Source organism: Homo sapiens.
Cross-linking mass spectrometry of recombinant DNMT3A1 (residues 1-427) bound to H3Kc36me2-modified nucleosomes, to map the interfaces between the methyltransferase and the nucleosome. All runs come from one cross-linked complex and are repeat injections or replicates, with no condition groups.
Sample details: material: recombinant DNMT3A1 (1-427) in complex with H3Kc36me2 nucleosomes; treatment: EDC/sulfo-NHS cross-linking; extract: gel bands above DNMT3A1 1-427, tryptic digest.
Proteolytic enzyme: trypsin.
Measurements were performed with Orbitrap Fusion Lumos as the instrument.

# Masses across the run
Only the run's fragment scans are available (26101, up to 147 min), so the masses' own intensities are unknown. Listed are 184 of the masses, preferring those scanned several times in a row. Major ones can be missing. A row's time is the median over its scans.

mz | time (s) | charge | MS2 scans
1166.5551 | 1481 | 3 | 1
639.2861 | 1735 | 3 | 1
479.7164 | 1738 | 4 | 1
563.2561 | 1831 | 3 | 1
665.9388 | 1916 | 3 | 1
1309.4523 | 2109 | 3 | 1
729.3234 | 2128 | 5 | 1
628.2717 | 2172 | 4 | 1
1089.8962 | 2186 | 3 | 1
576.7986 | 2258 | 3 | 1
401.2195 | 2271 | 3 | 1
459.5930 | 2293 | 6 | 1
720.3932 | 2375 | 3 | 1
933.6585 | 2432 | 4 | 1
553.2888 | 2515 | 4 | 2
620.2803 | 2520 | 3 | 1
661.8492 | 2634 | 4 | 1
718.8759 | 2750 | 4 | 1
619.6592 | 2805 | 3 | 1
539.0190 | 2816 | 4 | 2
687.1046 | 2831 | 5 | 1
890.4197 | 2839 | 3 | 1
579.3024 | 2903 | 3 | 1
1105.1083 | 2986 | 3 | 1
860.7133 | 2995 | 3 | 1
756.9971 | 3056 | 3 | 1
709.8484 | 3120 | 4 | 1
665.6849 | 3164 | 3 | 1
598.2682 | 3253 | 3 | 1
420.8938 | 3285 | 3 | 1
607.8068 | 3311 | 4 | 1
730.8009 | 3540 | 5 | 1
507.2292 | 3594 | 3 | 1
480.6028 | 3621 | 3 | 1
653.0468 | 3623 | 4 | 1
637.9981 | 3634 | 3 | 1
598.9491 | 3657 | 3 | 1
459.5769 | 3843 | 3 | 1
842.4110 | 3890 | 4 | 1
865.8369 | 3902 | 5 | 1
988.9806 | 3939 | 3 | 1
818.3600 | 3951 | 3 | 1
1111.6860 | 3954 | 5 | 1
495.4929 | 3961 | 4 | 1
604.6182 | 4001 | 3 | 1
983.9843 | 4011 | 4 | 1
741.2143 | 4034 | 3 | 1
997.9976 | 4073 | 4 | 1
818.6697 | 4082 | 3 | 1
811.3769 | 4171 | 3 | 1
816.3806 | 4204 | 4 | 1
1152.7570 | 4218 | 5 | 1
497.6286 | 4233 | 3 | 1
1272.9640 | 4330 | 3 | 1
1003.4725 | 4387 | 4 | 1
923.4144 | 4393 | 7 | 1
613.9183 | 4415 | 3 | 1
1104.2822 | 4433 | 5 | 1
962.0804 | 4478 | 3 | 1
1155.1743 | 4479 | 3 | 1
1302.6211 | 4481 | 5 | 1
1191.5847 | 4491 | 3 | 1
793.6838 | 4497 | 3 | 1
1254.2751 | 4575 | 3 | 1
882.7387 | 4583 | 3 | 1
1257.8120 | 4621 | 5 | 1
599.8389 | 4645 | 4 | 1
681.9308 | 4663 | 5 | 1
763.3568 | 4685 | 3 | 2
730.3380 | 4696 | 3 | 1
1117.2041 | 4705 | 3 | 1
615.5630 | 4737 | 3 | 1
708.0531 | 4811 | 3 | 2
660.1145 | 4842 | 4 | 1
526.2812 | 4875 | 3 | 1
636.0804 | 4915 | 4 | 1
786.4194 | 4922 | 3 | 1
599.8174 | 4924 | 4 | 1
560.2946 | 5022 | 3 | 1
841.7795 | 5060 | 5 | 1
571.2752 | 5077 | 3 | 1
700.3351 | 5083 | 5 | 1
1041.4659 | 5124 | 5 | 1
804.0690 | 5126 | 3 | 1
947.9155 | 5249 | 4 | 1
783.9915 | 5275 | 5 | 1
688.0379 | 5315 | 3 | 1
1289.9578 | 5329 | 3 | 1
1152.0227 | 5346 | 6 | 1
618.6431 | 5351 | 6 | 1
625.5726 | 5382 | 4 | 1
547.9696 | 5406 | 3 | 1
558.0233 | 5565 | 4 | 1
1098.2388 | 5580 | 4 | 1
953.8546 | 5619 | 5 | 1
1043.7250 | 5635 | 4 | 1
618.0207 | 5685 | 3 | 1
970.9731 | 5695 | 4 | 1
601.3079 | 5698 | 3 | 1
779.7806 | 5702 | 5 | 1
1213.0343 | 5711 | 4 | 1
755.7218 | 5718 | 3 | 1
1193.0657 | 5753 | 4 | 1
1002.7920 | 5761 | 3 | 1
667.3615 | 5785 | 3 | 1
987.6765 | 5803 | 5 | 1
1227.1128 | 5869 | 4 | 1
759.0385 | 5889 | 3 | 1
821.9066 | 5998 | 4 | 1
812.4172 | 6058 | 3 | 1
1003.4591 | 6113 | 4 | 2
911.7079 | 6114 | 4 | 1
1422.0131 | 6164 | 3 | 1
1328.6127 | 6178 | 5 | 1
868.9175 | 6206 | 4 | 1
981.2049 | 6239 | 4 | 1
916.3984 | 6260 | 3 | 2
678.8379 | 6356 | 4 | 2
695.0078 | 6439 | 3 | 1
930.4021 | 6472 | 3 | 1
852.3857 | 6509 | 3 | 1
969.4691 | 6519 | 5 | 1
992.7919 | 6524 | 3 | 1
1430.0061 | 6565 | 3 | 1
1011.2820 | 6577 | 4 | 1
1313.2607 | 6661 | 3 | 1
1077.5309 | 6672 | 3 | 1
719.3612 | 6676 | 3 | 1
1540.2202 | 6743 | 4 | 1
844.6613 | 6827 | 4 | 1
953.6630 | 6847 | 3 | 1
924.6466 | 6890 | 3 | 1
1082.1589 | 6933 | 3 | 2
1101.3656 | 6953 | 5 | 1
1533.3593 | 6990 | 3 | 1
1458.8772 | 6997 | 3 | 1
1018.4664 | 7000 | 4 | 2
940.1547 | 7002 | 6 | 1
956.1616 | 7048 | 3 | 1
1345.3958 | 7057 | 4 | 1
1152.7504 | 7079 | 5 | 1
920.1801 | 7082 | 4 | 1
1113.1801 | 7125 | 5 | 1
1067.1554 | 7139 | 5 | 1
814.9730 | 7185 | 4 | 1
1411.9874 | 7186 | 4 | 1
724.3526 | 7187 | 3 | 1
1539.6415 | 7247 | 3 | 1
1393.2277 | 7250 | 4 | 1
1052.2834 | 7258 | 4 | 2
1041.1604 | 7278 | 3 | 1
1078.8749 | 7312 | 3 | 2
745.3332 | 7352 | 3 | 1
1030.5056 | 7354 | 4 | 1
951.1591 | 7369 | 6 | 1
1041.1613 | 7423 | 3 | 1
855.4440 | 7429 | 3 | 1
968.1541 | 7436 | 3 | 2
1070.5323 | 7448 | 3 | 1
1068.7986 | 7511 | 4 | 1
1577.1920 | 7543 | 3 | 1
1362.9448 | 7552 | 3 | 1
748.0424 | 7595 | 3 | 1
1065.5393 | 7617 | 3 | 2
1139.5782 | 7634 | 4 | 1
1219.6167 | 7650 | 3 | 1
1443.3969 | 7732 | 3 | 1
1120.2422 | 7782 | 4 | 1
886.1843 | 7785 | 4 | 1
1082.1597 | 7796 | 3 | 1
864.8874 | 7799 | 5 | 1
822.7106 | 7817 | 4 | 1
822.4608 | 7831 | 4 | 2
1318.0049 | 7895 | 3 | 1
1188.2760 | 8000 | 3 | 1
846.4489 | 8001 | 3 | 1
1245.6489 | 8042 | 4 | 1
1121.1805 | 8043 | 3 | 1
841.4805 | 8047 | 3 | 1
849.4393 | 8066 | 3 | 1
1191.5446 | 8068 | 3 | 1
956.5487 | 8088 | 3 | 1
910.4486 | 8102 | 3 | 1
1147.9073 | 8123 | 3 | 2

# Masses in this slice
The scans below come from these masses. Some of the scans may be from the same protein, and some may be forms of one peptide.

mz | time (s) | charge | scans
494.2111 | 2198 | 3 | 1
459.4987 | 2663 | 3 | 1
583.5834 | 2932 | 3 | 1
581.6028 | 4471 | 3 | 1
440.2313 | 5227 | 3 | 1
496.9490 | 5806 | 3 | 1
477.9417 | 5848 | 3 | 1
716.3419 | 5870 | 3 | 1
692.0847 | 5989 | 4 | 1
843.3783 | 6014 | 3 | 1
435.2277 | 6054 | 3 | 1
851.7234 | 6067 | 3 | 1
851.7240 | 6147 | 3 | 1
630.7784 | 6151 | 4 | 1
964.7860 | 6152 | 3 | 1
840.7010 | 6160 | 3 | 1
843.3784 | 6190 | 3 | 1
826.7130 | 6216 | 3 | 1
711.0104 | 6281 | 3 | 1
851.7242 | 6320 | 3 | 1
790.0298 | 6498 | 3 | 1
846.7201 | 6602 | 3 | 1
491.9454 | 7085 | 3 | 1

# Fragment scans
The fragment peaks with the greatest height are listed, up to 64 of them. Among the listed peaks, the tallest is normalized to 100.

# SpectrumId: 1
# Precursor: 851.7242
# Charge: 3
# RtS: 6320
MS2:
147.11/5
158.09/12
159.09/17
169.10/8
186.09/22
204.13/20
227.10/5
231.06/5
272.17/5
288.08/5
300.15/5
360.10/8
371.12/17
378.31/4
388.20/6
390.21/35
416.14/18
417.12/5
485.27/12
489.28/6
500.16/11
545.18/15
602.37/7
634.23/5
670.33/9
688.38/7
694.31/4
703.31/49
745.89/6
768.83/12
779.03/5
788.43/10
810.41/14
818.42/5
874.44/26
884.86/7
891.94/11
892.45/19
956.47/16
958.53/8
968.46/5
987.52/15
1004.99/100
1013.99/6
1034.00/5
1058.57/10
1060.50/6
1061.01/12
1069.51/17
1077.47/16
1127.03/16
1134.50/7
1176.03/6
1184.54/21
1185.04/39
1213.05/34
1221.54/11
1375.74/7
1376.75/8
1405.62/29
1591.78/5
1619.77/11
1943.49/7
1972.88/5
Fragment ions:
147.11	y1+
204.13	y2+
390.21	y3+
489.28	y4+
602.37	y5+
788.43	y7+
958.53	y9+
1375.74	y13+
688.38	y13++
745.89	y14++
810.41	y15++
891.94	y16++
956.47	y17++
1004.99	y18++
1069.51	y19++
1127.03	y20++
1184.54	y21++
1213.05	y22++
186.09	b2+
416.14	b4+
545.18	b5+
1060.50	y19-H2O++
1061.01	y19-NH3++
1176.03	y21-NH3++
158.09	a2+
227.10	int(EP)
231.06	int(DD)
288.08	int(GDD)
300.15	int(IGE)
360.10	int(DDE)
417.12	int(GDDE)
634.23	int(PEYED)
159.09	immonium W
892.45	y16++ isotope
1185.04	y21++ isotope
1376.75	y13+ isotope
Best match: [Carbamidomethyl]-AGDDEPEYEDGRGFGIGELVWGK 0.85; alternatively none of these 0.15
From: DNA (cytosine-5)-methyltransferase 3A (DNMT3A, Q9Y6K1)

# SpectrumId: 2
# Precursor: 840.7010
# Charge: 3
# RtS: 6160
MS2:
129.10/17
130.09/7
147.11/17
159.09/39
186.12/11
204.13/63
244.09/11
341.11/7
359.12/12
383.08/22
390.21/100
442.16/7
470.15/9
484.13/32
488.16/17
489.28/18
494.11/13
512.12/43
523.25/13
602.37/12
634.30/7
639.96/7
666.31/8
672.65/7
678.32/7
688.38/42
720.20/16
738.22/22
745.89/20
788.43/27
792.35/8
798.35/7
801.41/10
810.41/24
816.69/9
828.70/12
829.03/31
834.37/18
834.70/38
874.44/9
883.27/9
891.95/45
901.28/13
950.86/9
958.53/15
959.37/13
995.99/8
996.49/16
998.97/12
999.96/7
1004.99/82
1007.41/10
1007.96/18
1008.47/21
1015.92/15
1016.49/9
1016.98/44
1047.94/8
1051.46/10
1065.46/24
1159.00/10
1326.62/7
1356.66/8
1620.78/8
Compared with scan 1, this peptide measures about 33.07 Da lighter. The peaks in common include scan 1's y5+, y7+, y9+, y13++, y14++, y15++, y16++ and y18++. Shifted by that mass: that scan's b4+ to 383.08, b5+ to 512.12.
Fragment ions:
147.11	y1+
204.13	y2+
390.21	y3+
489.28	y4+
602.37	y5+
788.43	y7+
958.53	y9+
688.38	y13++
745.89	y14++
810.41	y15++
891.95	y16++
1004.99	y18++
244.09	b3+
383.08	b4+
512.12	b5+
738.22	b7+
901.28	b8+
129.10	y1-H2O+
130.09	y1-NH3+
186.12	y2-H2O+
801.41	y15-H2O++
995.99	y18-H2O++
494.11	b5-H2O+
720.20	b7-H2O+
883.27	b8-H2O+
950.86	b18-H2O++
1007.41	b19-H2O++
484.13	a5+
834.70	prec-H2O+++
159.09	immonium W
996.49	y18-H2O++ isotope
Best match: AGDDEPEYEDGRGFGIGELVWGK and an aluminium ion in place of three protons (+23.958 Da), position not fixed by the fragments 0.90
From: DNA (cytosine-5)-methyltransferase 3A (DNMT3A, Q9Y6K1)

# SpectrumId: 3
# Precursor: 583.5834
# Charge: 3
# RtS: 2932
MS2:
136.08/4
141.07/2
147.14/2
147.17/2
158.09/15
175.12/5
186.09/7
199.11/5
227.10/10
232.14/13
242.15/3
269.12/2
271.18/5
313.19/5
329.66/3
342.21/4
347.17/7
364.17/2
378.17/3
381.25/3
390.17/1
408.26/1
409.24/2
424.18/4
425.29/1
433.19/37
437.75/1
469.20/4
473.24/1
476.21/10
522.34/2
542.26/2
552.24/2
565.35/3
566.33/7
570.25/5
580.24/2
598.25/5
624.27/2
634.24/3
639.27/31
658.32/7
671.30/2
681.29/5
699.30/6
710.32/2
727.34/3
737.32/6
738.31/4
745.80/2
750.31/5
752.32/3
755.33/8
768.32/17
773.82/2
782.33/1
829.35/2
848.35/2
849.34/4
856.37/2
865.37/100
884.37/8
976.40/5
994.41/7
Fragment ions:
175.12	y1+
232.14	y2+
347.17	y3+
476.21	y4+
639.27	y5+
768.32	y6+
865.37	y7+
433.19	y7++
994.41	y8+
782.33	y14++
186.09	b2+
658.32	b7+
329.66	b7++
755.33	b8+
378.17	b8++
884.37	b9+
750.31	y6-H2O+
424.18	y7-H2O++
976.40	y8-H2O+
773.82	y14-NH3++
269.12	b3-H2O+
737.32	b8-H2O+
158.09	a2+
727.34	a8+
856.37	a9+
199.11	int(EP-CO)
227.10	int(EP)
390.17	int(PEY)
634.24	int(PEYED)
136.08	immonium Y
Best match: NATKAGDD[Dehydrated]EPEYEDGR 0.85; alternatively none of these 0.15
From: DNA (cytosine-5)-methyltransferase 3A (DNMT3A, Q9Y6K1)

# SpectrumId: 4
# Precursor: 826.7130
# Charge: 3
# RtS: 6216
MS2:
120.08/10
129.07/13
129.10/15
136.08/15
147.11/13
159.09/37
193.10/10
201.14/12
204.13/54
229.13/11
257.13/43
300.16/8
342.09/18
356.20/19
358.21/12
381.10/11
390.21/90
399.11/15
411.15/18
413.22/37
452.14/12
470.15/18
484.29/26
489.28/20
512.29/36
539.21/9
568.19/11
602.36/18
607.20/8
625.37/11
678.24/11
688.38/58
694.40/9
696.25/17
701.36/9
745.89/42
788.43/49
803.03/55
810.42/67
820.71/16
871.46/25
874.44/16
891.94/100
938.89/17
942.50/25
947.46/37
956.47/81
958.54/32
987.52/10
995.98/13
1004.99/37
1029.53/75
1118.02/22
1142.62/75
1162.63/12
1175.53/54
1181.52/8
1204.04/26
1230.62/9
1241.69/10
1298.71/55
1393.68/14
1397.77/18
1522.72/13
Compared with scan 1, this peptide measures about 75.03 Da lighter. The peaks in common include scan 1's y7+, y9+, y13++, y14++, y15++, y16++, y17++ and y18++. Shifted by that mass, divided by the ion's charge: that scan's b5+ to 470.15, y22++ to 1175.53 (y21++ here).
Fragment ions:
147.11	y1+
204.13	y2+
390.21	y3+
489.28	y4+
602.36	y5+
788.43	y7+
958.54	y9+
1162.63	y11+
688.38	y13++
745.89	y14++
810.42	y15++
891.94	y16++
956.47	y17++
1004.99	y18++
1118.02	y20++
1175.53	y21++
1204.04	y22++
803.03	y22+++
129.07	b2+
470.15	b5+
696.25	b7+
938.89	b18++
129.10	y1-H2O+
947.46	y17-H2O++
995.98	y18-H2O++
452.14	b5-H2O+
678.24	b7-H2O+
820.71	prec-H2O+++
300.16	int(IGE)
342.09	int(DDE[Dehydrated])
399.11	int(GDDE[Dehydrated])
120.08	immonium F
136.08	immonium Y
159.09	immonium W
Best match: AGDDE[Dehydrated]PEYEDGRGFGIGELVWGK 0.65; alternatively AGDD[Dehydrated]EPEYEDGRGFGIGELVWGK 0.20; alternatively none of these 0.15
From: DNA (cytosine-5)-methyltransferase 3A (DNMT3A, Q9Y6K1)

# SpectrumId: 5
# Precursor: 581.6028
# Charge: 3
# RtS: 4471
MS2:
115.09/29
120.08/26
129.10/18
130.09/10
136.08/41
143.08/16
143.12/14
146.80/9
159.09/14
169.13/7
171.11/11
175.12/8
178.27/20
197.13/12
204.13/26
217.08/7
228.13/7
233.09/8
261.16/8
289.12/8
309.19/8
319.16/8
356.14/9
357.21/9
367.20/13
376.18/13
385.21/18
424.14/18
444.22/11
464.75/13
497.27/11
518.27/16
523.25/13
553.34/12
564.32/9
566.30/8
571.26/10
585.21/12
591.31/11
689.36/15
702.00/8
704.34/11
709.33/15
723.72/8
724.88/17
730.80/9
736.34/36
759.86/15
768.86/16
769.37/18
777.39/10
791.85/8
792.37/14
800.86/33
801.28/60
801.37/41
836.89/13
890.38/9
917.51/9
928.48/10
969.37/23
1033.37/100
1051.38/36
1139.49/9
Fragment ions:
204.13	y2+
319.16	y3+
376.18	y4+
523.25	y5+
709.33	y6+
736.34	y12++
800.86	y13++
143.08	b2+
444.22	b8++
129.10	y1-H2O+
130.09	y1-NH3+
792.37	y7-CH4SO+
1139.49	y9-H2O+
704.34	y12-CH4SO++
768.86	y13-CH4SO++
791.85	y13-H2O++
115.09	a2+
120.08	immonium F
159.09	immonium W
769.37	y13-CH4SO++ isotope
801.37	y13++ isotope
Best match: AAEGTRW[Oxidation]VM[Oxidation]WFGDGK 0.65; alternatively none of these 0.35
From: DNA (cytosine-5)-methyltransferase 3A (DNMT3A, Q9Y6K1), if the peptide is right

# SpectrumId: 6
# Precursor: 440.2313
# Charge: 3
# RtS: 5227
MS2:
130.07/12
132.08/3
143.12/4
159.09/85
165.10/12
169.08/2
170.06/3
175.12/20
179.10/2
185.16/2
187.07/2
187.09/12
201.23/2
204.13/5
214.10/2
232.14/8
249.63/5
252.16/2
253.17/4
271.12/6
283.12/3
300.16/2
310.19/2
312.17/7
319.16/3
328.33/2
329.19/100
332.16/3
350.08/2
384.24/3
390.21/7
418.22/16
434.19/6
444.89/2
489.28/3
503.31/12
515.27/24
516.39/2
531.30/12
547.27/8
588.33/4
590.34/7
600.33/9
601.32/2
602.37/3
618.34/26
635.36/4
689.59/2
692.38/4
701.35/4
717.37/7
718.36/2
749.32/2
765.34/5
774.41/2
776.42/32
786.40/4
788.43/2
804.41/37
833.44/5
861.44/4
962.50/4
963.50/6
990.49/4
Fragment ions:
175.12	y1+
232.14	y2+
329.19	y3+
165.10	y3++
515.27	y4+
701.35	y5+
384.24	b3+
531.30	b4+
618.34	b5+
804.41	b6+
990.49	b7+
312.17	y3-NH3+
249.63	y4-NH3++
310.19	b2-NH3+
600.33	b5-H2O+
786.40	b6-H2O+
143.12	a1+
503.31	a4+
590.34	a5+
776.42	a6+
962.50	a7+
159.09	immonium W
Best match: [Carbamidomethyl]-LRGFSWWPGR 0.70; alternatively none of these 0.30
From: DNA (cytosine-5)-methyltransferase 3A (DNMT3A, Q9Y6K1), if the peptide is right

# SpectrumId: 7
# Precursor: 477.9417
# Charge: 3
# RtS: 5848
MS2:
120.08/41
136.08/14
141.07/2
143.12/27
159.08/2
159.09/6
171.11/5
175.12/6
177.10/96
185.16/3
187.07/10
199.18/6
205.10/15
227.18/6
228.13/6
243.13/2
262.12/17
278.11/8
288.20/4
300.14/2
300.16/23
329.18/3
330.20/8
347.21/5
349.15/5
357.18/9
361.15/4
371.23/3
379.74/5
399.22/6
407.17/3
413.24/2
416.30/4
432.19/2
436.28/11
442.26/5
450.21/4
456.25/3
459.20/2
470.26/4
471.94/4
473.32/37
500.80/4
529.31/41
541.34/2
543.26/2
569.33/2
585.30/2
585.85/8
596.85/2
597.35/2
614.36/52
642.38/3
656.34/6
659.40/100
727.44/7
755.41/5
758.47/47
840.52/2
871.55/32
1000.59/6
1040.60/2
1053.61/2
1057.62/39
Fragment ions:
175.12	y1+
288.20	y2+
416.30	y3+
473.32	y4+
659.40	y5+
330.20	y5++
758.47	y6+
379.74	y6++
871.55	y7+
436.28	y7++
1000.59	y8+
500.80	y8++
1057.62	y9+
529.31	y9++
585.85	y10++
614.36	y11++
205.10	b2+
262.12	b3+
642.38	y5-NH3+
543.26	b6-H2O+
656.34	b7-H2O+
755.41	b8-H2O+
177.10	a2+
471.94	prec-H2O+++
143.12	int(GI-CO)
159.08	int(GE-CO)
171.11	int(GI)
187.07	int(GE)
228.13	int(GIG)
243.13	int(EL)
300.16	int(IGE)
357.18	int(GIGE)
399.22	int(GELV)
413.24	int(IGEL)
120.08	immonium F
159.09	immonium W
Best match: GFGIGELVWGKLR 0.99
From: DNA (cytosine-5)-methyltransferase 3A (DNMT3A, Q9Y6K1)

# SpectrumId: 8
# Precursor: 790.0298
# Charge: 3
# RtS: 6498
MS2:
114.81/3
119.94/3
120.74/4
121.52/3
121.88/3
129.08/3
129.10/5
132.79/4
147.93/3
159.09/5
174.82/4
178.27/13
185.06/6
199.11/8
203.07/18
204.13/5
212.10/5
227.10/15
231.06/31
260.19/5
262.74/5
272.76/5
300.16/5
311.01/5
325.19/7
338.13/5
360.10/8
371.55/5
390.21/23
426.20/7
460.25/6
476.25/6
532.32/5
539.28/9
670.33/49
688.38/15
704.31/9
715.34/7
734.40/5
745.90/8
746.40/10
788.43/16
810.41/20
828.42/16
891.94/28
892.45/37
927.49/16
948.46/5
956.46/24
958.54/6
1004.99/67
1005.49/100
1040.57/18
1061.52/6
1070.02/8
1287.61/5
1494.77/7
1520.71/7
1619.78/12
Compared with scan 1, this peptide measures about 185.08 Da lighter. The peaks in common include that scan's y7+, y9+, y13++, y14++, y15++, y16++, y17++ and y18++. Moved by the same mass: that scan's b4+ to 231.06 (b2+ here), b5+ to 360.10 (b3+ here).
Fragment ions:
204.13	y2+
390.21	y3+
788.43	y7+
958.54	y9+
688.38	y13++
745.90	y14++
810.41	y15++
891.94	y16++
956.46	y17++
1004.99	y18++
670.33	y18+++
231.06	b2+
360.10	b3+
129.10	y1-H2O+
203.07	a2+
300.16	int(IGE)
159.09	immonium W
746.40	y14++ isotope
892.45	y16++ isotope
1005.49	y18++ isotope
Best match: DDEPEYEDGRGFGIGELVWGK 0.99
From: DNA (cytosine-5)-methyltransferase 3A (DNMT3A, Q9Y6K1)

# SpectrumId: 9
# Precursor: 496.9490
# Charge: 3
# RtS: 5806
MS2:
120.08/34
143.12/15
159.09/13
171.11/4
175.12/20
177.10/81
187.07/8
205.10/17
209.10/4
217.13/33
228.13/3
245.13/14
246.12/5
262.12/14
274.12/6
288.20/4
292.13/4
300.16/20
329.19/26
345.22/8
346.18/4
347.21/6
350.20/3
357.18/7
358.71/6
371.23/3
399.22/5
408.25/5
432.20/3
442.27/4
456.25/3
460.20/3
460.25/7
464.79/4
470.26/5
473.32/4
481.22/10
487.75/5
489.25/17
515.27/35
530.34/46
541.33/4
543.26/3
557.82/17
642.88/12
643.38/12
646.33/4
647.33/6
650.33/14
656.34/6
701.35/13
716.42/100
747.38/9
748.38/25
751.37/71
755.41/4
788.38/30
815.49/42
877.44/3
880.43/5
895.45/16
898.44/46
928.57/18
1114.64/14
Compared with scan 7, the neutral mass is about 57.02 Da heavier. Shared peaks include scan 7's b2+, b3+, y1+ and y2+. Moved by the same mass, divided by the ion's charge: scan 7's y3+ to 473.32, y4+ to 530.34, y5+ to 716.42, y5++ to 358.71, y6+ to 815.49.
Fragment ions:
175.12	y1+
288.20	y2+
473.32	y3+
530.34	y4+
716.42	y5+
358.71	y5++
815.49	y6+
408.25	y6++
928.57	y7+
464.79	y7++
1114.64	y9+
557.82	y9++
642.88	y11++
205.10	b2+
262.12	b3+
350.20	y5-NH3++
543.26	b6-H2O+
656.34	b7-H2O+
755.41	b8-H2O+
177.10	a2+
143.12	int(GI-CO)
171.11	int(GI)
187.07	int(GE)
228.13	int(GIG)
300.16	int(IGE)
357.18	int(GIGE)
399.22	int(GELV)
120.08	immonium F
159.09	immonium W
643.38	y11++ isotope
Best match: GFGIGELVWGK[Carbamidomethyl]LR 0.70; alternatively none of these 0.30
From: DNA (cytosine-5)-methyltransferase 3A (DNMT3A, Q9Y6K1), if the peptide is right

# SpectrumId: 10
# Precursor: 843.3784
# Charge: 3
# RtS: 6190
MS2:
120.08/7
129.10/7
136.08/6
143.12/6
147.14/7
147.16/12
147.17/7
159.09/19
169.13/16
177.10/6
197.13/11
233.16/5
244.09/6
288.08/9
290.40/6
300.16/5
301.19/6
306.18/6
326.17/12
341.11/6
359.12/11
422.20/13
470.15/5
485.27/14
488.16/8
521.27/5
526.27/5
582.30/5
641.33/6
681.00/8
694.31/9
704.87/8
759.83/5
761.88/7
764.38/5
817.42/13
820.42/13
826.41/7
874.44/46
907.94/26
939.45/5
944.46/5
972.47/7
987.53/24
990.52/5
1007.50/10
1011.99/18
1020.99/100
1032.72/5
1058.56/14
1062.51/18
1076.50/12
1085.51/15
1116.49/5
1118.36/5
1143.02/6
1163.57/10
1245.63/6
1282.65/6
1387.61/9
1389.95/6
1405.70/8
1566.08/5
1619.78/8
Fragment ions:
422.20	y3+
521.27	y4+
820.42	y7+
990.52	y9+
761.88	y14++
826.41	y15++
907.94	y16++
972.47	y17++
1020.99	y18++
1085.51	y19++
1143.02	y20++
244.09	b3+
359.12	b4+
488.16	b5+
129.10	y1-H2O+
817.42	y15-H2O++
1011.99	y18-H2O++
1076.50	y19-H2O++
341.11	b4-H2O+
470.15	b5-H2O+
288.08	int(GDD)
300.16	int(IGE)
120.08	immonium F
136.08	immonium Y
159.09	immonium W
Best match: AGDDEPEYEDGRGFGIGELVW[Dioxidation]GK 0.90
From: DNA (cytosine-5)-methyltransferase 3A (DNMT3A, Q9Y6K1)

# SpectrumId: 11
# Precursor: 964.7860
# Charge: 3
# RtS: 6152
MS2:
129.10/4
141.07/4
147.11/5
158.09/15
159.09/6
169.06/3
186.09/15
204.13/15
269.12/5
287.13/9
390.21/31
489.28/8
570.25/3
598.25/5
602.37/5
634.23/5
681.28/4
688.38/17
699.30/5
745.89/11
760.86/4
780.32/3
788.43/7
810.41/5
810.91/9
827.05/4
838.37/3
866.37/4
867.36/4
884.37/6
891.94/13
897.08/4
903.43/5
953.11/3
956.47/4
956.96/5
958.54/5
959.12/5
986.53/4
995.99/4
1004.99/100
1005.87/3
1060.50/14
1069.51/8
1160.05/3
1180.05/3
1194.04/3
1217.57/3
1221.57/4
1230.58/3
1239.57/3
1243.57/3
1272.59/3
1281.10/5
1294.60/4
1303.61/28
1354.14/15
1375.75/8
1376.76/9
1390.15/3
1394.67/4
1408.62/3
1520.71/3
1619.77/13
Fragment ions:
147.11	y1+
204.13	y2+
390.21	y3+
489.28	y4+
602.37	y5+
788.43	y7+
958.54	y9+
1375.75	y13+
688.38	y13++
745.89	y14++
810.41	y15++
891.94	y16++
956.47	y17++
1004.99	y18++
1069.51	y19++
1239.57	y23++
1303.61	y24++
1354.14	y25++
186.09	b2+
287.13	b3+
884.37	b9+
129.10	y1-H2O+
995.99	y18-H2O++
1060.50	y19-H2O++
1294.60	y24-H2O++
169.06	b2-NH3+
269.12	b3-H2O+
866.37	b9-H2O+
867.36	b9-NH3+
1243.57	b24-NH3++
158.09	a2+
959.12	prec-NH3+++
634.23	int(PEYED)
159.09	immonium W
810.91	y15++ isotope
956.96	y17++ isotope
1376.76	y13+ isotope
Best match: NATKAGD[Dehydrated]DEPEYEDGRGFGIGELVWGK 0.30; alternatively NATKAGDD[Dehydrated]EPEYEDGRGFGIGELVWGK 0.30; alternatively NATKAGDDE[Dehydrated]PEYEDGRGFGIGELVWGK 0.30; alternatively none of these 0.10
From: DNA (cytosine-5)-methyltransferase 3A (DNMT3A, Q9Y6K1)

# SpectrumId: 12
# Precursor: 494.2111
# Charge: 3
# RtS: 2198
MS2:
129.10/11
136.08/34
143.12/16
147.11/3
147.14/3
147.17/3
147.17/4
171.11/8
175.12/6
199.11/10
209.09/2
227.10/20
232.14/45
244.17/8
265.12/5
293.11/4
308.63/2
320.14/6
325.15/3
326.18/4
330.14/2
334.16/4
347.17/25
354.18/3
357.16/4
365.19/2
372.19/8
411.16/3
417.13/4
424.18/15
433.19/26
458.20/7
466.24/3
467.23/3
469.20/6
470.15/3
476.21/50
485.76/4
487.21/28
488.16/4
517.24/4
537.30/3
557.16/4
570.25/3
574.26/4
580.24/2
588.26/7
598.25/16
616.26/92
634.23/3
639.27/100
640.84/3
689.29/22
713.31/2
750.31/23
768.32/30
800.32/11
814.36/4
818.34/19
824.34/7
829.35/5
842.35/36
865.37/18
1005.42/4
Relative to scan 3, this peptide measures about 268.12 Da lighter. The peaks in common include scan 3's y1+, y2+, y3+, y4+, y5+, y6+, y7+ and y7++. Moved by the same mass: that scan's b8+ to 487.21 (b5+ here), b9+ to 616.26 (b6+ here).
Fragment ions:
175.12	y1+
232.14	y2+
347.17	y3+
476.21	y4+
639.27	y5+
320.14	y5++
768.32	y6+
865.37	y7+
433.19	y7++
372.19	b4+
487.21	b5+
616.26	b6+
308.63	b6++
713.31	b7+
357.16	b7++
842.35	b8+
1005.42	b9+
330.14	y3-NH3+
458.20	y4-H2O+
750.31	y6-H2O+
424.18	y7-H2O++
354.18	b4-H2O+
469.20	b5-H2O+
598.25	b6-H2O+
824.34	b8-H2O+
588.26	a6+
814.36	a8+
199.11	int(EP-CO)
209.09	int(EP-H2O)
227.10	int(EP)
265.12	int(EY-CO)
293.11	int(EY)
417.13	int(GDDE)
634.23	int(PEYED)
136.08	immonium Y
Best match: KAGDDEPEYEDGR 0.99
From: DNA (cytosine-5)-methyltransferase 3A (DNMT3A, Q9Y6K1)

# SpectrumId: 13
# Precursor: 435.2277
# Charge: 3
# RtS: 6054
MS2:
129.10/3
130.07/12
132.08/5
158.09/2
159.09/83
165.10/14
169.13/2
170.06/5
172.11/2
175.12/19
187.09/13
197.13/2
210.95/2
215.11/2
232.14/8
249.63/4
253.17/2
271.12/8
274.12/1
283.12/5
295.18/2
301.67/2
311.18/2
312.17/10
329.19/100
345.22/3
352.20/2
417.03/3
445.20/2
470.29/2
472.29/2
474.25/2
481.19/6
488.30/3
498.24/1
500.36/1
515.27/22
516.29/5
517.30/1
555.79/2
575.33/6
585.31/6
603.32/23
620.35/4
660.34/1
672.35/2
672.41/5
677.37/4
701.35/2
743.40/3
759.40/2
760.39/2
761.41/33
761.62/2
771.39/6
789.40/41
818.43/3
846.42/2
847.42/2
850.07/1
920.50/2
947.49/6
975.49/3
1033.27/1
Fragment ions:
175.12	y1+
232.14	y2+
329.19	y3+
165.10	y3++
515.27	y4+
701.35	y5+
516.29	b4+
603.32	b5+
789.40	b6+
975.49	b7+
158.09	y1-NH3+
215.11	y2-NH3+
311.18	y3-H2O+
312.17	y3-NH3+
498.24	y4-NH3+
249.63	y4-NH3++
295.18	b2-NH3+
352.20	b3-NH3+
585.31	b5-H2O+
771.39	b6-H2O+
488.30	a4+
575.33	a5+
761.41	a6+
947.49	a7+
274.12	int(SW)
159.09	immonium W
Best match: [Acetyl]-LRGFSWWPGR 0.85; alternatively none of these 0.15
From: DNA (cytosine-5)-methyltransferase 3A (DNMT3A, Q9Y6K1)

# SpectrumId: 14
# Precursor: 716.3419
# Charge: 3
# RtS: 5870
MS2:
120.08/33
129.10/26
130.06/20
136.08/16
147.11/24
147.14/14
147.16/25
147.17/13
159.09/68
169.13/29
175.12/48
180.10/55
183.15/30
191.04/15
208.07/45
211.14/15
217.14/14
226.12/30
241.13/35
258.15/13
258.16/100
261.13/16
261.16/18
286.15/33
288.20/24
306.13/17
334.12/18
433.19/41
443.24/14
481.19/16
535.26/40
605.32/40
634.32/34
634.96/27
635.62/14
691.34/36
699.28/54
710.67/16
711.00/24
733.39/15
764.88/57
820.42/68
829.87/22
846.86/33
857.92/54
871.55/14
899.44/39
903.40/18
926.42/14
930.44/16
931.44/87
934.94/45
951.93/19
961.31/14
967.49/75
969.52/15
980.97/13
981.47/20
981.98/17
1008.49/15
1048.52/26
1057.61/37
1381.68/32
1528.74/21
Fragment ions:
147.11	y1+
535.26	y4+
634.32	y5+
733.39	y6+
820.42	y7+
967.49	y8+
605.32	y10++
1381.68	y12+
691.34	y12++
1528.74	y13+
764.88	y13++
857.92	y14++
931.44	y15++
980.97	y16++
286.15	b2+
433.19	b3+
129.10	y1-H2O+
258.15	y2-H2O+
899.44	y15-CH4SO++
258.16	a2+
710.67	prec-NH3+++
306.13	int(M[Oxidation]W-CO)
334.12	int(M[Oxidation]W)
481.19	int(M[Oxidation]WF)
120.08	immonium F
159.09	immonium W
711.00	prec-NH3+++ isotope
981.47	y16++ isotope
Best match: WVM[Oxidation]WFGDGK[Carbamidomethyl]FSVVC[Carbamidomethyl]VEK 0.70; alternatively none of these 0.30
From: DNA (cytosine-5)-methyltransferase 3A (DNMT3A, Q9Y6K1), if the peptide is right

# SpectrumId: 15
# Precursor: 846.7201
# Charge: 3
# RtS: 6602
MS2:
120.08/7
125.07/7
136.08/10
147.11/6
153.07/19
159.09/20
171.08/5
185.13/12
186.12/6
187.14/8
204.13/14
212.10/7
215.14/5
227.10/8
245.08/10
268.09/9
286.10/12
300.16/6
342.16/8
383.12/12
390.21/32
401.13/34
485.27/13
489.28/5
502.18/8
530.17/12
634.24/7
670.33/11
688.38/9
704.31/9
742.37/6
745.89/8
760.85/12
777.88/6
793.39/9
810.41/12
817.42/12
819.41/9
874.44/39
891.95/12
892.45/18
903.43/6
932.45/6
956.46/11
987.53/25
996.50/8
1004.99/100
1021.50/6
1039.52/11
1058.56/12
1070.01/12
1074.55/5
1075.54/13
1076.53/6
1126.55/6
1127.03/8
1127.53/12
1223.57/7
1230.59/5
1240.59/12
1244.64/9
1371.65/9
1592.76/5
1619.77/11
Against scan 1, this peptide measures about 15.01 Da lighter. Recurring here: scan 1's y4+, y13++, y14++, y15++, y16++, y17++, y18++ and y20++. Moved by the same mass: that scan's b2+ to 171.08, b4+ to 401.13, b5+ to 530.17.
Fragment ions:
147.11	y1+
204.13	y2+
390.21	y3+
489.28	y4+
688.38	y13++
745.89	y14++
810.41	y15++
891.95	y16++
956.46	y17++
1004.99	y18++
1127.03	y20++
171.08	b2+
286.10	b3+
401.13	b4+
530.17	b5+
186.12	y2-H2O+
153.07	b2-H2O+
268.09	b3-H2O+
383.12	b4-H2O+
502.18	a5+
227.10	int(EP)
245.08	int(DE)
300.16	int(IGE)
634.24	int(PEYED)
120.08	immonium F
136.08	immonium Y
159.09	immonium W
892.45	y16++ isotope
1127.53	y20++ isotope
Best match: [Acetyl]-AGDDEPEYEDGRGFGIGELVWGK 0.75; alternatively none of these 0.25
From: DNA (cytosine-5)-methyltransferase 3A (DNMT3A, Q9Y6K1), if the peptide is right

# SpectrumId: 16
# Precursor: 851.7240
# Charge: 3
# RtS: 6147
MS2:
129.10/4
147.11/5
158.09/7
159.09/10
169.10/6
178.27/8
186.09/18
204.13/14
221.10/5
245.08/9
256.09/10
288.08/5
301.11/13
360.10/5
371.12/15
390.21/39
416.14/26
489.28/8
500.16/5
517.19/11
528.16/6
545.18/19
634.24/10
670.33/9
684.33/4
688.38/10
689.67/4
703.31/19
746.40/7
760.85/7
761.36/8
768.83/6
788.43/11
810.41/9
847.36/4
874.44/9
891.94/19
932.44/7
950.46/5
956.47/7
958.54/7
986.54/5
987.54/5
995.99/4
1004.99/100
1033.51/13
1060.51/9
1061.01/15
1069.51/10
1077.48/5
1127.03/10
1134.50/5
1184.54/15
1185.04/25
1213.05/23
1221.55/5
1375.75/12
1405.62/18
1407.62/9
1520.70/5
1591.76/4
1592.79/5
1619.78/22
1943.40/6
Same precursor as scan 1, but 3 min earlier. The peaks in common include scan 1's y15++, y16++, y17++, y18++, y19++, y20++, y21++ and y22++.
Fragment ions:
147.11	y1+
204.13	y2+
390.21	y3+
489.28	y4+
788.43	y7+
958.54	y9+
1375.75	y13+
688.38	y13++
810.41	y15++
891.94	y16++
956.47	y17++
1004.99	y18++
1069.51	y19++
1127.03	y20++
1184.54	y21++
1213.05	y22++
186.09	b2+
301.11	b3+
416.14	b4+
545.18	b5+
129.10	y1-H2O+
995.99	y18-H2O++
1060.51	y19-H2O++
1061.01	y19-NH3++
158.09	a2+
517.19	a5+
245.08	int(DE)
288.08	int(GDD)
360.10	int(DDE)
634.24	int(PEYED)
159.09	immonium W
1185.04	y21++ isotope
Best match: [Carbamidomethyl]-AGDDEPEYEDGRGFGIGELVWGK 0.80; alternatively none of these 0.20
From: DNA (cytosine-5)-methyltransferase 3A (DNMT3A, Q9Y6K1), if the peptide is right

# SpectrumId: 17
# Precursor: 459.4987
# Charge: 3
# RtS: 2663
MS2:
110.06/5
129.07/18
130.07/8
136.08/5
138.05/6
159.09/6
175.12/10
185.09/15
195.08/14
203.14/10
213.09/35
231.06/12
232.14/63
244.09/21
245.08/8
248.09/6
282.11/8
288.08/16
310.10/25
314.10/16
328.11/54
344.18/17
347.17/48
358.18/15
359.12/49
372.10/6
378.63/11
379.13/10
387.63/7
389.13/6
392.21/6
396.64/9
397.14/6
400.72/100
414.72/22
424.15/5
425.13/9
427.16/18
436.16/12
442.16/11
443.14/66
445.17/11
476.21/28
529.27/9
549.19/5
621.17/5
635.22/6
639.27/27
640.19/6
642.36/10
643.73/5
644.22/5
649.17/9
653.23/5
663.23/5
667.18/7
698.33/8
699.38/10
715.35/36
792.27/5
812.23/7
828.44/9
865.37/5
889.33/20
Against scan 12, the neutral mass is about 104.14 Da lighter. Shared peaks include that scan's y1+, y2+, y3+, y4+ and y5+.
Fragment ions:
175.12	y1+
232.14	y2+
347.17	y3+
476.21	y4+
639.27	y5+
792.27	y6+
396.64	y6++
889.33	y7+
445.17	y7++
653.23	y11++
129.07	b2+
244.09	b3+
359.12	b4+
387.63	y6-H2O++
436.16	y7-H2O++
644.22	y11-H2O++
288.08	int(GDD)
136.08	immonium Y
Best match: AGDDEPEYEDGR + an aluminium ion in place of three protons (+23.958 Da) (site open) 0.90
From: DNA (cytosine-5)-methyltransferase 3A (DNMT3A, Q9Y6K1)

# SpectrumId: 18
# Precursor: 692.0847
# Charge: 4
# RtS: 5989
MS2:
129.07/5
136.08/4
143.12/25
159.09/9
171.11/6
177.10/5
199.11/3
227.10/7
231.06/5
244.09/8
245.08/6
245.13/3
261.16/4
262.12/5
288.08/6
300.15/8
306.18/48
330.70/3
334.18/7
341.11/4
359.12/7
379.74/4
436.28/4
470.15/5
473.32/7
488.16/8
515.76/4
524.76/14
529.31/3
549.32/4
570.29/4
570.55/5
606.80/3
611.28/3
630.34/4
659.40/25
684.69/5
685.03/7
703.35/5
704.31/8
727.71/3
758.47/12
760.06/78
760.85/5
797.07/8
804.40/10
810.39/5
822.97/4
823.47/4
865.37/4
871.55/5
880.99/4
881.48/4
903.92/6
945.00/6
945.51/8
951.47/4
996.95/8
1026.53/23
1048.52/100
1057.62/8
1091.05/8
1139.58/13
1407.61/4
Compared with scan 7, this peptide measures about 1333.51 Da heavier. Shared peaks include that scan's y4+, y5+, y6+, y6++, y7+, y7++, y9+ and y9++.
Fragment ions:
473.32	y4+
659.40	y5+
758.47	y6+
379.74	y6++
871.55	y7+
436.28	y7++
1057.62	y9+
529.31	y9++
822.97	y15++
945.00	y17++
630.34	y17+++
1026.53	y18++
684.69	y18+++
1091.05	y19++
727.71	y19+++
1139.58	y20++
760.06	y20+++
129.07	b2+
244.09	b3+
359.12	b4+
488.16	b5+
341.11	b4-H2O+
470.15	b5-H2O+
143.12	int(GI-CO)
171.11	int(GI)
199.11	int(EP-CO)
227.10	int(EP)
231.06	int(DD)
245.08	int(DE)
262.12	int(GFG)
288.08	int(GDD)
300.15	int(IGE)
136.08	immonium Y
159.09	immonium W
685.03	y18+++ isotope
823.47	y15++ isotope
945.51	y17++ isotope
Best match: AGDDEPEYEDGRGFGIGELVWGKLR 0.99
From: DNA (cytosine-5)-methyltransferase 3A (DNMT3A, Q9Y6K1)

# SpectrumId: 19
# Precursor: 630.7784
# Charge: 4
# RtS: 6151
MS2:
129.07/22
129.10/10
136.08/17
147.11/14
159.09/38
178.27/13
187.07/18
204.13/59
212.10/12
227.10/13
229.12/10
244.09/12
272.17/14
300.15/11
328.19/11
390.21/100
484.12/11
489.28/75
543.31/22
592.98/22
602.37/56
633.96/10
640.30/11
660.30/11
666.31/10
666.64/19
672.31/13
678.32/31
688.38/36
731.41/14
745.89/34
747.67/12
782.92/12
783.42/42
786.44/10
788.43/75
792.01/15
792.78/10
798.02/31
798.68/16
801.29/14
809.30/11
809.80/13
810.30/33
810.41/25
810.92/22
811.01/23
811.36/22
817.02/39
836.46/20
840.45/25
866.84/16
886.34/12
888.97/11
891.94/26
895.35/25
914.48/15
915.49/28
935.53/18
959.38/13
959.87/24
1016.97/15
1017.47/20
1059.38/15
Same neutral mass as scan 2, at another charge and at about the same time. A modification may sit on another residue here, which would move the fragments between the two sites. Shared peaks include that scan's y3+, y4+, y5+, y7+, y13++, y14++, y15++ and y16++.
Fragment ions:
147.11	y1+
204.13	y2+
390.21	y3+
489.28	y4+
602.37	y5+
731.41	y6+
788.43	y7+
688.38	y13++
745.89	y14++
810.41	y15++
891.94	y16++
1016.97	y18++
678.32	y18+++
798.02	y21+++
817.02	y22+++
129.07	b2+
244.09	b3+
810.30	b15++
866.84	b16++
895.35	b17++
959.87	b18++
129.10	y1-H2O+
801.29	b15-H2O++
886.34	b17-H2O++
187.07	int(GE)
227.10	int(EP)
300.15	int(IGE)
136.08	immonium Y
159.09	immonium W
1017.47	y18++ isotope
Best match: AGDDEPEYEDGRGFGIGELVWGK, carrying an aluminium ion in place of three protons (+23.958 Da) at an undetermined site 0.90
From: DNA (cytosine-5)-methyltransferase 3A (DNMT3A, Q9Y6K1)

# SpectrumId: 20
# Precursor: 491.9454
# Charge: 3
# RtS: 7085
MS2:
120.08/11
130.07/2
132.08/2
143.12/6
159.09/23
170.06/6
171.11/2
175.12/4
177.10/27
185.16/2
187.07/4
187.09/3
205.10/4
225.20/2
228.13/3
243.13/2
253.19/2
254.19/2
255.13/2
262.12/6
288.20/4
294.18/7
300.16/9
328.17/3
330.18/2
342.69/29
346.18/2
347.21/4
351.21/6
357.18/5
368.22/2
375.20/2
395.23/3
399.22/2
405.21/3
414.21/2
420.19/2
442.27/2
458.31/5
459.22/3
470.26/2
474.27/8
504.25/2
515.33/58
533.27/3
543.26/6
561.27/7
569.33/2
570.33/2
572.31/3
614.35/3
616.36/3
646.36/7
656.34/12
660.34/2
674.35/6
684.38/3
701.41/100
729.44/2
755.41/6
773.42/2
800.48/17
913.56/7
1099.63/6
Relative to scan 7, the neutral mass is about 42.01 Da heavier. Shared peaks include scan 7's b2+, b3+, y1+ and y2+. Shifted by that mass, divided by the ion's charge: that scan's y3+ to 458.31, y4+ to 515.33, y5+ to 701.41, y5++ to 351.21, y6+ to 800.48.
Fragment ions:
175.12	y1+
288.20	y2+
458.31	y3+
515.33	y4+
701.41	y5+
351.21	y5++
800.48	y6+
913.56	y7+
1099.63	y9+
205.10	b2+
262.12	b3+
375.20	b4+
561.27	b6+
674.35	b7+
773.42	b8+
684.38	y5-NH3+
342.69	y5-NH3++
187.09	b2-H2O+
414.21	b5-H2O+
543.26	b6-H2O+
656.34	b7-H2O+
755.41	b8-H2O+
177.10	a2+
347.21	a4+
533.27	a6+
646.36	a7+
171.11	int(GI)
187.07	int(GE)
228.13	int(GK[Acetyl])
243.13	int(EL)
300.16	int(IGE)
357.18	int(GIGE)
399.22	int(GELV)
120.08	immonium F
143.12	immonium K(ac)
159.09	immonium W
Best match: GFGIGELVWGK[Acetyl]LR 0.90
From: DNA (cytosine-5)-methyltransferase 3A (DNMT3A, Q9Y6K1)

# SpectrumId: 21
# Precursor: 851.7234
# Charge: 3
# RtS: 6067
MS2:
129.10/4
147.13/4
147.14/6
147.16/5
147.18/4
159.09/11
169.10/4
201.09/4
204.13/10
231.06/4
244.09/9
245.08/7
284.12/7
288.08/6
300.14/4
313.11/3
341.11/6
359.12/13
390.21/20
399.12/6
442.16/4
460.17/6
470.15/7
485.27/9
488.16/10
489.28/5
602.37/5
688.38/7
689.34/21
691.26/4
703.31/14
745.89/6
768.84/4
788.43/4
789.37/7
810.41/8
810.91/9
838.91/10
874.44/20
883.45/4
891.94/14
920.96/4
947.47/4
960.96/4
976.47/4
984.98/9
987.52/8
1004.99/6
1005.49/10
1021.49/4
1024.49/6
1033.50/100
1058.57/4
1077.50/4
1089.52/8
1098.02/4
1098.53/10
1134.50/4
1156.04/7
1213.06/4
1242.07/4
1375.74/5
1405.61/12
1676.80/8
The same precursor as scan 1, but 4 min earlier. A modification may sit on another residue here, which would move the fragments between the two sites. Shared peaks include scan 1's y4+, y5+, y7+, y13+, y13++, y14++, y15++ and y16++.
Fragment ions:
204.13	y2+
390.21	y3+
489.28	y4+
602.37	y5+
788.43	y7+
1375.74	y13+
688.38	y13++
745.89	y14++
810.41	y15++
891.94	y16++
984.98	y17++
1033.50	y18++
1098.02	y19++
1213.06	y21++
244.09	b3+
359.12	b4+
488.16	b5+
129.10	y1-H2O+
976.47	y17-NH3++
1024.49	y18-H2O++
1089.52	y19-NH3++
341.11	b4-H2O+
470.15	b5-H2O+
460.17	a5+
231.06	int(DD)
245.08	int(DE)
284.12	int(PE[Carbamidomethyl])
288.08	int(GDD)
691.26	int(PE[Carbamidomethyl]YED)
159.09	immonium W
810.91	y15++ isotope
1098.53	y19++ isotope
Best match: AGDDEPE[Carbamidomethyl]YEDGRGFGIGELVWGK 0.90
From: DNA (cytosine-5)-methyltransferase 3A (DNMT3A, Q9Y6K1)

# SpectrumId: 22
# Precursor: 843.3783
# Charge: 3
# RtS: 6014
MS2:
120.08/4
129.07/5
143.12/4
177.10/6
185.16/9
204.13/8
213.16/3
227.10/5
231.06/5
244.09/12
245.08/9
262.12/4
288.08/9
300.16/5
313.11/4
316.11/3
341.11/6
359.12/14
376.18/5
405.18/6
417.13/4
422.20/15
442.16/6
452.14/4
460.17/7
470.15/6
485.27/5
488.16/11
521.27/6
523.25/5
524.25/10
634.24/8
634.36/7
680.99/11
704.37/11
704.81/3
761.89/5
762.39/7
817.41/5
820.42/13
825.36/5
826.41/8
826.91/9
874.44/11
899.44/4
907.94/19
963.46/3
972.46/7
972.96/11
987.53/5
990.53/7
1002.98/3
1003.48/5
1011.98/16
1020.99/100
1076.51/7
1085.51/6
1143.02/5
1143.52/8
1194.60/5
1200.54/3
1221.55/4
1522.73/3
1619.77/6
The same precursor as scan 10, but 3 min earlier. The peaks in common include scan 10's y9+, y14++, y15++, y16++, y17++, y18++, y19++ and y20++.
Fragment ions:
204.13	y2+
422.20	y3+
521.27	y4+
634.36	y5+
820.42	y7+
990.53	y9+
704.37	y13++
761.89	y14++
826.41	y15++
907.94	y16++
972.46	y17++
1020.99	y18++
1085.51	y19++
1143.02	y20++
1200.54	y21++
129.07	b2+
244.09	b3+
359.12	b4+
488.16	b5+
405.18	y3-NH3+
963.46	y17-H2O++
1011.98	y18-H2O++
1076.51	y19-H2O++
341.11	b4-H2O+
470.15	b5-H2O+
460.17	a5+
185.16	int(LV-CO)
213.16	int(LV)
227.10	int(EP)
231.06	int(DD)
245.08	int(DE)
262.12	int(GFG)
288.08	int(GDD)
300.16	int(IGE)
417.13	int(GDDE)
634.24	int(PEYED)
120.08	immonium F
762.39	y14++ isotope
826.91	y15++ isotope
972.96	y17++ isotope
1143.52	y20++ isotope
Best match: AGDDEPEYEDGRGFGIGELVW[Dioxidation]GK 0.90
From: DNA (cytosine-5)-methyltransferase 3A (DNMT3A, Q9Y6K1)

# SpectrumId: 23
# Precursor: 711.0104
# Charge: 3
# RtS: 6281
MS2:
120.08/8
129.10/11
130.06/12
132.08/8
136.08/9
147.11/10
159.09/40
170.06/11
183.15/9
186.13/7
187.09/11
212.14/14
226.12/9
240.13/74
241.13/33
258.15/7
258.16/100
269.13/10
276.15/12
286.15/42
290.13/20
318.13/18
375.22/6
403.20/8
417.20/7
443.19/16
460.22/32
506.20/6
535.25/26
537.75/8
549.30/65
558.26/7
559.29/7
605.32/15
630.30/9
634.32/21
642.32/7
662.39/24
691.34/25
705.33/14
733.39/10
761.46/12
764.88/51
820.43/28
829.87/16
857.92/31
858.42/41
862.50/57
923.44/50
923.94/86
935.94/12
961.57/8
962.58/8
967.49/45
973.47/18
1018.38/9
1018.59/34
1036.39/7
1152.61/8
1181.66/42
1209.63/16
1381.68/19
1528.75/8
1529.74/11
Fragment ions:
147.11	y1+
276.15	y2+
375.22	y3+
535.25	y4+
634.32	y5+
733.39	y6+
820.43	y7+
967.49	y8+
1152.61	y9+
1209.63	y10+
605.32	y10++
1381.68	y12+
691.34	y12++
1528.75	y13+
764.88	y13++
857.92	y14++
923.44	y15++
286.15	b2+
417.20	b3+
129.10	y1-H2O+
258.15	y2-H2O+
258.16	a2+
705.33	prec-NH3+++
290.13	int(MW-CO)
318.13	int(MW)
506.20	int(WFGD)
120.08	immonium F
159.09	immonium W
858.42	y14++ isotope
923.94	y15++ isotope
1529.74	y13+ isotope
Best match: WVMWFGDGK[Carbamidomethyl]FSVVC[Carbamidomethyl]VEK 0.90
From: DNA (cytosine-5)-methyltransferase 3A (DNMT3A, Q9Y6K1)

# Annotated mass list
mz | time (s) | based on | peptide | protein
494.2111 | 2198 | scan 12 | KAGDDEPEYEDGR | DNMT3A
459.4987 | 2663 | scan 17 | AGDDEPEYEDGR and an aluminium ion in place of three protons (+23.958 Da), position not fixed by the fragments | DNMT3A
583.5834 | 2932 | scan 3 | NATKAGDD[Dehydrated]EPEYEDGR | DNMT3A
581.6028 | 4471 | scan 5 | AAEGTRW[Oxidation]VM[Oxidation]WFGDGK (uncertain) | DNMT3A, if the peptide is right
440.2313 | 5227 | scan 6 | [Carbamidomethyl]-LRGFSWWPGR (uncertain) | DNMT3A, if the peptide is right
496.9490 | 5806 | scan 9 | GFGIGELVWGK[Carbamidomethyl]LR (uncertain) | DNMT3A, if the peptide is right
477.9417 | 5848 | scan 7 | GFGIGELVWGKLR | DNMT3A
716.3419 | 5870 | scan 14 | WVM[Oxidation]WFGDGK[Carbamidomethyl]FSVVC[Carbamidomethyl]VEK (uncertain) | DNMT3A, if the peptide is right
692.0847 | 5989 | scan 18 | AGDDEPEYEDGRGFGIGELVWGKLR | DNMT3A
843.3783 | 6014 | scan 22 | AGDDEPEYEDGRGFGIGELVW[Dioxidation]GK | DNMT3A
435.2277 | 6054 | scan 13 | [Acetyl]-LRGFSWWPGR | DNMT3A
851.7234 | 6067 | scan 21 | AGDDEPE[Carbamidomethyl]YEDGRGFGIGELVWGK | DNMT3A
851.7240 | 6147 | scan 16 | [Carbamidomethyl]-AGDDEPEYEDGRGFGIGELVWGK (uncertain) | DNMT3A, if the peptide is right
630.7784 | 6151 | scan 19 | AGDDEPEYEDGRGFGIGELVWGK plus an aluminium ion in place of three protons (+23.958 Da), site not determined | DNMT3A
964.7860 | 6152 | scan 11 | NATKAGD[Dehydrated]DEPEYEDGRGFGIGELVWGK (site uncertain) | DNMT3A
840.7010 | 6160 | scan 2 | AGDDEPEYEDGRGFGIGELVWGK + an aluminium ion in place of three protons (+23.958 Da) (site open) | DNMT3A
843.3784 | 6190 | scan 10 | AGDDEPEYEDGRGFGIGELVW[Dioxidation]GK | DNMT3A
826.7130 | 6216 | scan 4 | AGDDE[Dehydrated]PEYEDGRGFGIGELVWGK (site uncertain) | DNMT3A
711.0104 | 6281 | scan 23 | WVMWFGDGK[Carbamidomethyl]FSVVC[Carbamidomethyl]VEK | DNMT3A
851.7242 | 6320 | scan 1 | [Carbamidomethyl]-AGDDEPEYEDGRGFGIGELVWGK | DNMT3A
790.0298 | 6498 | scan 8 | DDEPEYEDGRGFGIGELVWGK | DNMT3A
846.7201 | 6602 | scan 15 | [Acetyl]-AGDDEPEYEDGRGFGIGELVWGK (uncertain) | DNMT3A, if the peptide is right
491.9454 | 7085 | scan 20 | GFGIGELVWGK[Acetyl]LR | DNMT3A

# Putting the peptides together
- Scans 1, 2, 3, 4, 7, 8, 10, 11, 12, 13, 17, 18, 19, 20, 21, 22 and 23: 10 peptides of DNA (cytosine-5)-methyltransferase 3A (DNMT3A, Q9Y6K1). These scans cover residues 273-309 and 327-343 of its 912 residues. Scans 5, 6, 9, 14, 15 and 16 may belong here too.